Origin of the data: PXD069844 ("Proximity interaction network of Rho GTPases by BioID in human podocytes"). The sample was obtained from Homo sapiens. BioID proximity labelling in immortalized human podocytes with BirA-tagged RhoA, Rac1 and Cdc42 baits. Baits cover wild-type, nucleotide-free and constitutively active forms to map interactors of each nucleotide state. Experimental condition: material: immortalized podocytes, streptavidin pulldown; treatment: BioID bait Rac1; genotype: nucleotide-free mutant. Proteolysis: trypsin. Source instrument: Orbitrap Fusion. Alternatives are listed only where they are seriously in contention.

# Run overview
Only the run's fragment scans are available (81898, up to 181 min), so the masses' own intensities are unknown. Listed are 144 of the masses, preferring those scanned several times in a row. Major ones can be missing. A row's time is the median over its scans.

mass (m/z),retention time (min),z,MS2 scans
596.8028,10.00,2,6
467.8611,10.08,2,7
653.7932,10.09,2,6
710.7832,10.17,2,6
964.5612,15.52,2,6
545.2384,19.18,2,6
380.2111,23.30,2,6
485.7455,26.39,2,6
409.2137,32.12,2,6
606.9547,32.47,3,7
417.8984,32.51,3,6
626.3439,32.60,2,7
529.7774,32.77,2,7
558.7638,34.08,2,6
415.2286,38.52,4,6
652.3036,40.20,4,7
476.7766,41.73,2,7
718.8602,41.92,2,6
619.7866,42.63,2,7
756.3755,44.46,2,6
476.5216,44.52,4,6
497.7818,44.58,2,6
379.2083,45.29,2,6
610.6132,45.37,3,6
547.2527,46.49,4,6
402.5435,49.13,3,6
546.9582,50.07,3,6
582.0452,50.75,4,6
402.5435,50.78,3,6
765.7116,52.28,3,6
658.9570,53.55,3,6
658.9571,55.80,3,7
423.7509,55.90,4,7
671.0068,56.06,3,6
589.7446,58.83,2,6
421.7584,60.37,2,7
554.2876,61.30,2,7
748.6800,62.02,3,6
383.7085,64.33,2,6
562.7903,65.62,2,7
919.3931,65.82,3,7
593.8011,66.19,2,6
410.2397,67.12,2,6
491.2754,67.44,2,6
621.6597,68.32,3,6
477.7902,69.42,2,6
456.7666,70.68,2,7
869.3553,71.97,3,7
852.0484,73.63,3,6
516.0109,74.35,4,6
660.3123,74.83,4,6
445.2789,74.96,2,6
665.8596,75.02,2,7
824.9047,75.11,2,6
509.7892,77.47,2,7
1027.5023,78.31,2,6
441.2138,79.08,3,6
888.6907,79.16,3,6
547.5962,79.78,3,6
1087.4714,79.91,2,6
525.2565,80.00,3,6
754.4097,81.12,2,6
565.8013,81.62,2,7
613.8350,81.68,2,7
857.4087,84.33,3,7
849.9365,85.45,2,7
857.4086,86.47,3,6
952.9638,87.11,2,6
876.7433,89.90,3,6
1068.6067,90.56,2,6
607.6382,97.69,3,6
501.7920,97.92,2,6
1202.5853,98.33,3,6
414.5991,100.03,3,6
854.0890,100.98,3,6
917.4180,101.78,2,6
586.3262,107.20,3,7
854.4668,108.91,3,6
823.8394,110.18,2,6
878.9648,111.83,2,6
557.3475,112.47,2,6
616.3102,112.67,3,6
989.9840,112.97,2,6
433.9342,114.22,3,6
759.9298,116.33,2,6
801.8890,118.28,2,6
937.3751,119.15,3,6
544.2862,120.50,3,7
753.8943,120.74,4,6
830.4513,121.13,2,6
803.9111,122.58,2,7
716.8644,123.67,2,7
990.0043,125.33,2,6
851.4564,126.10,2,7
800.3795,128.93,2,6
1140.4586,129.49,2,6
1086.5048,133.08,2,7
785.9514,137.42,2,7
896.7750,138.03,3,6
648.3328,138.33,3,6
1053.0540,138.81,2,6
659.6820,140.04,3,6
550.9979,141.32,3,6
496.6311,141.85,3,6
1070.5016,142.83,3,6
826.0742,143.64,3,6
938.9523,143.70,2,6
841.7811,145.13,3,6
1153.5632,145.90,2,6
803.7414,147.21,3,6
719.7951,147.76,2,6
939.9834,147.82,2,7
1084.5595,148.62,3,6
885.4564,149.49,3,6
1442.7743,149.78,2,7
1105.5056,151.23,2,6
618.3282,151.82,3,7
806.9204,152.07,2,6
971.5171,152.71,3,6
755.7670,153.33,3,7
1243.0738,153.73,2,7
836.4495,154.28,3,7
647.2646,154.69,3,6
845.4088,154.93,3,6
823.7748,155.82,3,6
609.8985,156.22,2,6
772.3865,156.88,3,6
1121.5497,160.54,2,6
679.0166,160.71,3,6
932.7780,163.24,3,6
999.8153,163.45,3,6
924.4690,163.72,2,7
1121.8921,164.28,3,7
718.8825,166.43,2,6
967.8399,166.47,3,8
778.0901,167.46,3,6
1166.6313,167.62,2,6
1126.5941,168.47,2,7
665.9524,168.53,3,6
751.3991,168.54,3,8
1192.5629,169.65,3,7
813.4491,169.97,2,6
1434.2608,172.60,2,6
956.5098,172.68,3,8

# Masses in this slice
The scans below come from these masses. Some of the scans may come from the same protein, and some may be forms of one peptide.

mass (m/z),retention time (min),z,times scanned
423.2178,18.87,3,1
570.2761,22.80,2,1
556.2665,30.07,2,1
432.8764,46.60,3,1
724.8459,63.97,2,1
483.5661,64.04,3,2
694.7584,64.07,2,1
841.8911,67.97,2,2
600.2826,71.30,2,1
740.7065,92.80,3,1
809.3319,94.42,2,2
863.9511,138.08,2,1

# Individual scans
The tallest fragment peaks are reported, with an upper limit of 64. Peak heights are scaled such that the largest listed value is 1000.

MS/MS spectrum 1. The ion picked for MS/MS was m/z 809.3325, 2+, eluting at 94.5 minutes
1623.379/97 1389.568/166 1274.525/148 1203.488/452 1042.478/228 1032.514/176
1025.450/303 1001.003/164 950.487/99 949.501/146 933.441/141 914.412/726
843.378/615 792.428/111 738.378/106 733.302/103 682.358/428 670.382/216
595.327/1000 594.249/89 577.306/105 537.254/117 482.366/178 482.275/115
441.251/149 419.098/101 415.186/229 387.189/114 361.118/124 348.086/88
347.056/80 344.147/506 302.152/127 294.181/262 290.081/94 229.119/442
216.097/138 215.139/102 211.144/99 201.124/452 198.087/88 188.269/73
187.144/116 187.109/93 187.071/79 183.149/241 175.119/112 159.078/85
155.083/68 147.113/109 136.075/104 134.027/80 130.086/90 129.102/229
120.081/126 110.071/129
Rank 1: VEDAC[+58.0055]QAC[+58.0055]SPGFFK - very strong, 99%
From: Ephrin type-A receptor 2 (EPHA2, P29317)
What each peak is:
m/z 120.081: immonium F
m/z 129.102: y1-H2O
m/z 130.086: y1-NH3
m/z 147.113: y1
m/z 155.083: internal PG
m/z 159.078: internal DA-CO
m/z 187.071: internal DA
m/z 201.124: a2
m/z 229.119: b2
m/z 290.081: internal C[+58.0055]Q
m/z 294.181: y2
m/z 302.152: internal PGF
m/z 344.147: b3
m/z 348.086: internal DAC[+58.0055]
m/z 361.118: internal AC[+58.0055]Q
m/z 387.189: a4
m/z 415.186: b4
m/z 441.251: y3
m/z 595.327: y5
m/z 682.358: y6
m/z 843.378: y7
m/z 914.412: y8
m/z 1025.450: y9-NH3
m/z 1042.478: y9
m/z 1203.488: y10
m/z 1274.525: y11
m/z 1389.568: y12

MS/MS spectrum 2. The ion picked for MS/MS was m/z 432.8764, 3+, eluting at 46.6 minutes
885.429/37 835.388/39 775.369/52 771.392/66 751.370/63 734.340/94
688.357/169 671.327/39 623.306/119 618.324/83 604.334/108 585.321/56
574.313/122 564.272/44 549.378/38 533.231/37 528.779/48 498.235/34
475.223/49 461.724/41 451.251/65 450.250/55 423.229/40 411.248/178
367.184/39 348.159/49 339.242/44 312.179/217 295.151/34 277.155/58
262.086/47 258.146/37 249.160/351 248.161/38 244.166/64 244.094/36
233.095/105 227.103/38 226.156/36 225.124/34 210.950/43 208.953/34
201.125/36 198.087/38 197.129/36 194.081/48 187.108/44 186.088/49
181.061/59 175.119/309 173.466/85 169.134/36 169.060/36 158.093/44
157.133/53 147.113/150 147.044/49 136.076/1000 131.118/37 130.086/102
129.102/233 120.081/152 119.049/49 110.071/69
Rank 1: YLANM[+15.9949]NYVHR - very strong, 99%
From: Ephrin type-A receptor 2 (EPHA2, P29317)
What each peak is:
m/z 110.071: immonium H
m/z 136.076: immonium Y
m/z 158.093: y1-NH3
m/z 175.119: y1
m/z 186.088: internal AN
m/z 249.160: a2
m/z 262.086: internal NM[+15.9949]
m/z 277.155: b2
m/z 295.151: y2-NH3
m/z 312.179: y2
m/z 411.248: y3
m/z 475.223: y7(2+)
m/z 574.313: y4
m/z 671.327: y5-NH3
m/z 688.357: y5
m/z 771.392: y6-CH4SO
m/z 835.388: y6

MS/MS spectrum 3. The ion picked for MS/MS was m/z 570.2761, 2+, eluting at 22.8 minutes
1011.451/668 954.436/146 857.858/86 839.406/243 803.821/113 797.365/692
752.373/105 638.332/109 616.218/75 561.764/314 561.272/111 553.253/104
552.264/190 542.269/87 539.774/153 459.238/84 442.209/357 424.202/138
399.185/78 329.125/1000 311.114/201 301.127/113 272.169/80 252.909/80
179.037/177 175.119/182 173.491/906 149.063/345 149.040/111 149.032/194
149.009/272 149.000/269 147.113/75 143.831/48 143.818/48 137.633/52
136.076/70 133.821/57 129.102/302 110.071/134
Rank 1: KGDSNSYNVR - very strong, 99%
From: Ephrin type-A receptor 2 (EPHA2, P29317)
What each peak is:
m/z 136.076: immonium Y
m/z 175.119: y1
m/z 561.272: p-H2O(2+)
m/z 561.764: p-NH3(2+)
m/z 638.332: y5
m/z 752.373: y6
m/z 839.406: y7
m/z 954.436: y8
m/z 1011.451: y9

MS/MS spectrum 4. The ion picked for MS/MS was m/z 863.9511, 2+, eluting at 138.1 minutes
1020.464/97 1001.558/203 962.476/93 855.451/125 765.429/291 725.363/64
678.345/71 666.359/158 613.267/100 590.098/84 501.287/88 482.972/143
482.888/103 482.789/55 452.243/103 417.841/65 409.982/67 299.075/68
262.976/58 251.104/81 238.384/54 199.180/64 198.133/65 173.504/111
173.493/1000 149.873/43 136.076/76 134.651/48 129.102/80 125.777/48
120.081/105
Rank 1: [-17.0265]-QLLNC[+58.0055]LHVVTLYNR - strong, 90%
From: Glycogen phosphorylase, brain form (PYGB, P11216)
What each peak is:
m/z 136.076: immonium Y
m/z 501.287: y8(2+)
m/z 613.267: b5
m/z 666.359: y5
m/z 765.429: y6
m/z 855.451: p-NH3(2+)
m/z 962.476: b8
m/z 1001.558: y8

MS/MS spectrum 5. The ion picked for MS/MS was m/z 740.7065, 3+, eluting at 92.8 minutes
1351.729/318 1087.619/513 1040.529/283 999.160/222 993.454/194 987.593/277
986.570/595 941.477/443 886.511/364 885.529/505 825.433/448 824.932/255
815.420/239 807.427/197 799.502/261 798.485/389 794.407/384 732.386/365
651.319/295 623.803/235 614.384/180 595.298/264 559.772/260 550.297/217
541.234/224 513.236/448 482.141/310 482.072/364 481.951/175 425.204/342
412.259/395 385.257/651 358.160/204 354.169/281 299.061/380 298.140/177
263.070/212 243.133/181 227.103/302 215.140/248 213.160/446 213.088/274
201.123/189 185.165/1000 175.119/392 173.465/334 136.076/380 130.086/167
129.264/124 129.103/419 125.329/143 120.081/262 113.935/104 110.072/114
Rank 1: VLEDDPEATYTTSGGK[+58.0055]IPIR - very weak, 35%; anything else - moderate, 65%
From: Ephrin type-A receptor 2 (EPHA2, P29317), if the peptide is right
What each peak is:
m/z 136.076: immonium Y
m/z 175.119: y1
m/z 185.165: a2
m/z 213.160: b2
m/z 298.140: internal PEA
m/z 358.160: internal LED
m/z 385.257: y3
m/z 798.485: y7
m/z 824.932: y15(2+)
m/z 825.433: y15(2+) iso1
m/z 885.529: y8
m/z 986.570: y9
m/z 1087.619: y10
m/z 1351.729: y12

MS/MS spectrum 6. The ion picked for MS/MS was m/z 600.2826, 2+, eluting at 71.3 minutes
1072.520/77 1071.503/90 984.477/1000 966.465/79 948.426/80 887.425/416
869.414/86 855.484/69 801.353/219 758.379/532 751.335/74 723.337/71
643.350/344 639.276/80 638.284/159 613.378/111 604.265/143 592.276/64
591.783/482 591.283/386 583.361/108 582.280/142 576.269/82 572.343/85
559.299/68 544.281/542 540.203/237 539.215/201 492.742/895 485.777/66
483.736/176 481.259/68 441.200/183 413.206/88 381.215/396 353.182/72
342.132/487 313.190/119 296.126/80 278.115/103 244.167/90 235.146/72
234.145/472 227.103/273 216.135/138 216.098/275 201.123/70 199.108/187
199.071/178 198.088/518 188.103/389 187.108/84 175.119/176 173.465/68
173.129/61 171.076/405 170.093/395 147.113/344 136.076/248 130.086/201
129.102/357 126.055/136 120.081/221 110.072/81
Rank 1: QSPEDVYFSK - very strong, 99%
From: Ephrin type-A receptor 2 (EPHA2, P29317)
What each peak is:
m/z 120.081: immonium F
m/z 129.102: y1-H2O
m/z 130.086: y1-NH3
m/z 136.076: immonium Y
m/z 147.113: y1
m/z 188.103: a2
m/z 198.088: b2-H2O
m/z 199.071: b2-NH3
m/z 199.108: internal PE-CO
m/z 216.098: b2
m/z 216.135: y2-H2O
m/z 227.103: internal PE
m/z 234.145: y2
m/z 296.126: b3-NH3
m/z 342.132: internal PED
m/z 381.215: y3
m/z 441.200: internal PEDV
m/z 483.736: y8-H2O(2+)
m/z 492.742: y8(2+)
m/z 539.215: b5-H2O
m/z 540.203: b5-NH3
m/z 544.281: y4
m/z 591.283: p-H2O(2+)
m/z 591.783: p-NH3(2+)
m/z 604.265: internal PEDVY
m/z 638.284: b6-H2O
m/z 639.276: b6-NH3
m/z 643.350: y5
m/z 751.335: internal PEDVYF
m/z 758.379: y6
m/z 801.353: b7-H2O
m/z 869.414: y7-H2O
m/z 887.425: y7
m/z 948.426: b8-H2O
m/z 966.465: y8-H2O
m/z 984.477: y8
m/z 1071.503: y9

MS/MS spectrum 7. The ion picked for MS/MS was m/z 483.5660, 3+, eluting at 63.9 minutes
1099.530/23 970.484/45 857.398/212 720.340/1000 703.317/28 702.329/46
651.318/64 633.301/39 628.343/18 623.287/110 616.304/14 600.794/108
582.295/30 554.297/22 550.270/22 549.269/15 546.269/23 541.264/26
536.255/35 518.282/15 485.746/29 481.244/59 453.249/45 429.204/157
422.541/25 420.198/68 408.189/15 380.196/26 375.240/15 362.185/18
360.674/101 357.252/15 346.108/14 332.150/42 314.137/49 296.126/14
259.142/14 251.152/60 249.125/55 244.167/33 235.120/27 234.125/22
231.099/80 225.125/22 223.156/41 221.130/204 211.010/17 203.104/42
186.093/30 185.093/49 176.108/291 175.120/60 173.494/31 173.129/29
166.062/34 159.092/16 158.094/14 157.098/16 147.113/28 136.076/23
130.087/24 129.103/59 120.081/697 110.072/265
Rank 1: FTTEIHPSC[+58.0055]VTR - very strong, 99%
From: Ephrin type-A receptor 2 (EPHA2, P29317)
What each peak is:
m/z 110.072: immonium H
m/z 120.081: immonium F
m/z 157.098: internal PS-CO
m/z 158.094: y1-NH3
m/z 175.120: y1
m/z 185.093: internal PS
m/z 203.104: internal TT
m/z 221.130: a2
m/z 223.156: internal IH-CO
m/z 231.099: internal TE
m/z 235.120: internal HP
m/z 249.125: b2
m/z 251.152: internal IH
m/z 259.142: y2-NH3
m/z 314.137: internal TTE-H2O
m/z 332.150: internal TTE
m/z 346.108: internal PSC[+58.0055]
m/z 360.674: y6(2+)
m/z 362.185: internal EIH-H2O
m/z 375.240: y3
m/z 380.196: internal EIH
m/z 420.198: y7-H2O(2+)
m/z 429.204: y7(2+)
m/z 481.244: internal TEIH
m/z 485.746: y8(2+)
m/z 536.255: y4
m/z 541.264: y9-H2O(2+)
m/z 550.270: y9(2+)
m/z 600.794: y10(2+)
m/z 623.287: y5
m/z 651.318: y11(2+)
m/z 702.329: y6-H2O
m/z 703.317: y6-NH3
m/z 720.340: y6
m/z 857.398: y7
m/z 970.484: y8
m/z 1099.530: y9

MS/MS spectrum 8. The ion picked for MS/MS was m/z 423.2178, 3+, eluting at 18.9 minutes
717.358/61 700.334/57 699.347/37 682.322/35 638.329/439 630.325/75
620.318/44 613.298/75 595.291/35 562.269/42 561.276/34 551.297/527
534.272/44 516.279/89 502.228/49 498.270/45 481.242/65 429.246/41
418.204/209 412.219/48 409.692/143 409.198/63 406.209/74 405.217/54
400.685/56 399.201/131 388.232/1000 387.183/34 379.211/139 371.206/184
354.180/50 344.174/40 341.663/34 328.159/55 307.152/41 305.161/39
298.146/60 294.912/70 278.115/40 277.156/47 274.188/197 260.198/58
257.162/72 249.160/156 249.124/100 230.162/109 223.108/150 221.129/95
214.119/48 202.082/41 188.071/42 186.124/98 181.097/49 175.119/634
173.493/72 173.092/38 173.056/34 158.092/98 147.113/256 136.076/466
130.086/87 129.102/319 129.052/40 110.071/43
Rank 1: KKGDSNSYNVR - very strong, 99%
From: Ephrin type-A receptor 2 (EPHA2, P29317)
What each peak is:
m/z 129.102: b2(2+)
m/z 136.076: immonium Y
m/z 158.092: y1-NH3
m/z 173.056: internal GD
m/z 175.119: y1
m/z 186.124: internal KG
m/z 202.082: internal SN
m/z 214.119: internal NV
m/z 257.162: y2-NH3
m/z 274.188: y2
m/z 278.115: internal YN
m/z 307.152: b6-NH3(2+)
m/z 371.206: y3-NH3
m/z 388.232: y3
m/z 412.219: b4-NH3
m/z 429.246: b4
m/z 498.270: b5-H2O
m/z 516.279: b5
m/z 534.272: y4-NH3
m/z 551.297: y4
m/z 561.276: y10-H2O(2+)
m/z 613.298: b6-NH3
m/z 620.318: y5-H2O
m/z 630.325: b6
m/z 638.329: y5
m/z 699.347: b7-H2O
m/z 700.334: b7-NH3
m/z 717.358: b7

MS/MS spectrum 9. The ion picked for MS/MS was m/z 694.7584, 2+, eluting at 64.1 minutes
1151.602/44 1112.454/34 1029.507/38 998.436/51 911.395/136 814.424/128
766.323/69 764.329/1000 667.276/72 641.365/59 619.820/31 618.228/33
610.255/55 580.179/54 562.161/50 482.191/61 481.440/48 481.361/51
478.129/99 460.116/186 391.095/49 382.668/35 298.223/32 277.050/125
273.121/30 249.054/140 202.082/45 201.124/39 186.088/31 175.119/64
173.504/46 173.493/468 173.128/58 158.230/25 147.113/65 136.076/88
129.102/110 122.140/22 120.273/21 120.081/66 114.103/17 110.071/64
Rank 1: DC[+58.0055]NSFPGGASSC[+58.0055]K - very strong, 99%
From: Ephrin type-A receptor 2 (EPHA2, P29317)
What each peak is:
m/z 120.081: immonium F
m/z 129.102: y1-H2O
m/z 147.113: y1
m/z 186.088: internal GGA
m/z 202.082: internal NS
m/z 249.054: a2
m/z 273.121: internal GGAS
m/z 277.050: b2
m/z 382.668: y8(2+)
m/z 391.095: b3
m/z 460.116: b4-H2O
m/z 478.129: b4
m/z 482.191: y4
m/z 610.255: y6
m/z 667.276: y7
m/z 764.329: y8
m/z 911.395: y9
m/z 998.436: y10
m/z 1112.454: y11

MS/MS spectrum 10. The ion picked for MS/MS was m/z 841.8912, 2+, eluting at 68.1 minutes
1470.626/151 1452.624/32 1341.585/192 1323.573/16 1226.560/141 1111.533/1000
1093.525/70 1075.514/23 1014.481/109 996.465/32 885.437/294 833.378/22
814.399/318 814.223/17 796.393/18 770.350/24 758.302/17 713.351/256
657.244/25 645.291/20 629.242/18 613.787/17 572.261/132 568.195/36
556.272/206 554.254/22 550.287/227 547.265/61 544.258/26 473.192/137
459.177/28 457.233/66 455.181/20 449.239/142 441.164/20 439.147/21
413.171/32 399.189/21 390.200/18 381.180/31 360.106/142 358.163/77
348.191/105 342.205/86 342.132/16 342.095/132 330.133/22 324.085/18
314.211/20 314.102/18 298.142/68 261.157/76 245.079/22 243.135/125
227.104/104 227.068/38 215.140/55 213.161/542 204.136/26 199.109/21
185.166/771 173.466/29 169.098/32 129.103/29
Rank 1: VLEDDPEATYTTSGGK - very strong, 99%
From: Ephrin type-A receptor 2 (EPHA2, P29317)
What each peak is:
m/z 129.103: y1-H2O
m/z 185.166: a2
m/z 199.109: internal PE-CO
m/z 204.136: y2
m/z 213.161: b2
m/z 215.140: internal LE-CO
m/z 227.068: internal ED-H2O
m/z 227.104: internal PE
m/z 243.135: internal LE
m/z 245.079: internal ED
m/z 261.157: y3
m/z 298.142: internal PEA
m/z 314.211: a3
m/z 342.095: internal EDD-H2O
m/z 342.132: internal DPE
m/z 342.205: b3
m/z 348.191: y4
m/z 358.163: internal LED
m/z 360.106: internal EDD
m/z 399.189: y8-NH3(2+)
m/z 413.171: internal DPEA
m/z 449.239: y5
m/z 457.233: b4
m/z 473.192: internal LEDD
m/z 547.265: y11-H2O(2+)
m/z 550.287: y6
m/z 554.254: b5-H2O
m/z 556.272: y11(2+)
m/z 572.261: b5
m/z 613.787: y12(2+)
m/z 713.351: y7
m/z 796.393: y8-H2O
m/z 814.399: y8
m/z 833.378: p-NH3(2+)
m/z 885.437: y9
m/z 996.465: y10-H2O
m/z 1014.481: y10
m/z 1093.525: y11-H2O
m/z 1111.533: y11
m/z 1226.560: y12
m/z 1323.573: y13-H2O
m/z 1341.585: y13
m/z 1452.624: y14-H2O
m/z 1470.626: y14

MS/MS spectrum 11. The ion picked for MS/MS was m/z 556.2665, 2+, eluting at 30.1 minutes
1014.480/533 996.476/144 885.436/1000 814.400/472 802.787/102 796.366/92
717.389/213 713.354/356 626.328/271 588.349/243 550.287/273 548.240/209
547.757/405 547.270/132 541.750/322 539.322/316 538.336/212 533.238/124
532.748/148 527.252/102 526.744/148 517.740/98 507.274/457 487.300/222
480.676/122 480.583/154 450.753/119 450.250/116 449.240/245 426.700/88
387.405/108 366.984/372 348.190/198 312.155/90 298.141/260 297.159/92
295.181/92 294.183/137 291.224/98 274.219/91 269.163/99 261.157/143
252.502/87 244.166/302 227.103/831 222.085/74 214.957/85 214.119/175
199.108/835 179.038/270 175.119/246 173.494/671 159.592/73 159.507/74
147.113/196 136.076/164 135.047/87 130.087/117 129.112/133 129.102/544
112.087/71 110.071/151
Compared with scan 10, the neutral mass is about 571.25 Da lighter. Recurring here: that scan's y3, y4, y5, y6, y7, y8, y9 and y10.
Rank 1: PEATYTTSGGK - very strong, 99%
From: Ephrin type-A receptor 2 (EPHA2, P29317)
What each peak is:
m/z 129.102: y1-H2O
m/z 130.087: y1-NH3
m/z 136.076: immonium Y
m/z 147.113: y1
m/z 199.108: a2
m/z 227.103: b2
m/z 261.157: y3
m/z 298.141: b3
m/z 348.190: y4
m/z 449.240: y5
m/z 547.270: p-H2O(2+)
m/z 547.757: p-NH3(2+)
m/z 550.287: y6
m/z 713.354: y7
m/z 814.400: y8
m/z 885.436: y9
m/z 996.476: y10-H2O
m/z 1014.480: y10

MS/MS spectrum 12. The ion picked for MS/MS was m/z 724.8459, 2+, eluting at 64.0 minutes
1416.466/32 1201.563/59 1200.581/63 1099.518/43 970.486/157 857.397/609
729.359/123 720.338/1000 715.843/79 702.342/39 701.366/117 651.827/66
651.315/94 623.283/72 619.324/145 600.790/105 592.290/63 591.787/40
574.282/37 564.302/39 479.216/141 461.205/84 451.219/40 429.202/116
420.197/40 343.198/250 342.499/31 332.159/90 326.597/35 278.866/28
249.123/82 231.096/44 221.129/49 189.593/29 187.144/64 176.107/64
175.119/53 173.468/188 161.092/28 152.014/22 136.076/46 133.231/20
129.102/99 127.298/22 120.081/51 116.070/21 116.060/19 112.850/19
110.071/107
The same neutral mass as scan 7, in a different charge state and at about the same time. Shared peaks include that scan's y5, y6, y7, y7(2+), y8, y9, y10(2+) and y11(2+).
Rank 1: FTTEIHPSC[+58.0055]VTR - very strong, 99%
From: Ephrin type-A receptor 2 (EPHA2, P29317)
What each peak is:
m/z 110.071: immonium H
m/z 120.081: immonium F
m/z 175.119: y1
m/z 221.129: a2
m/z 249.123: b2
m/z 332.159: b3-H2O
m/z 420.197: y7-H2O(2+)
m/z 429.202: y7(2+)
m/z 451.219: a4
m/z 461.205: b4-H2O
m/z 479.216: b4
m/z 574.282: b5-H2O
m/z 591.787: y10-H2O(2+)
m/z 600.790: y10(2+)
m/z 623.283: y5
m/z 651.315: y11(2+)
m/z 701.366: a6
m/z 715.843: p-H2O(2+)
m/z 720.338: y6
m/z 729.359: b6
m/z 857.397: y7
m/z 970.486: y8
m/z 1099.518: y9
m/z 1200.581: y10

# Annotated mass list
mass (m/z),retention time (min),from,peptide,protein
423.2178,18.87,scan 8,KKGDSNSYNVR,EPHA2
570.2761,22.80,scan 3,KGDSNSYNVR,EPHA2
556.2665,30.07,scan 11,PEATYTTSGGK,EPHA2
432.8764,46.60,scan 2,YLANM[+15.9949]NYVHR,EPHA2
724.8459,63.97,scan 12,FTTEIHPSC[+58.0055]VTR,EPHA2
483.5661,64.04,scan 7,FTTEIHPSC[+58.0055]VTR,EPHA2
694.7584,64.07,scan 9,DC[+58.0055]NSFPGGASSC[+58.0055]K,EPHA2
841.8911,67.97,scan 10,VLEDDPEATYTTSGGK,EPHA2
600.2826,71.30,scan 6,QSPEDVYFSK,EPHA2
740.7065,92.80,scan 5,VLEDDPEATYTTSGGK[+58.0055]IPIR (only a guess),"EPHA2, if the peptide is right"
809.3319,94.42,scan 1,VEDAC[+58.0055]QAC[+58.0055]SPGFFK,EPHA2
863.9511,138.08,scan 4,[-17.0265]-QLLNC[+58.0055]LHVVTLYNR,PYGB

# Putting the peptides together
- Scans 1, 2, 3, 6, 7, 8, 9, 10, 11 and 12: 9 peptides of Ephrin type-A receptor 2 (EPHA2, P29317). These scans cover residues 104-116, 269-282, 475-485, 569-578, 604-615, 729-738 and 763-778 of its 976 residues. Scan 5 may belong here too.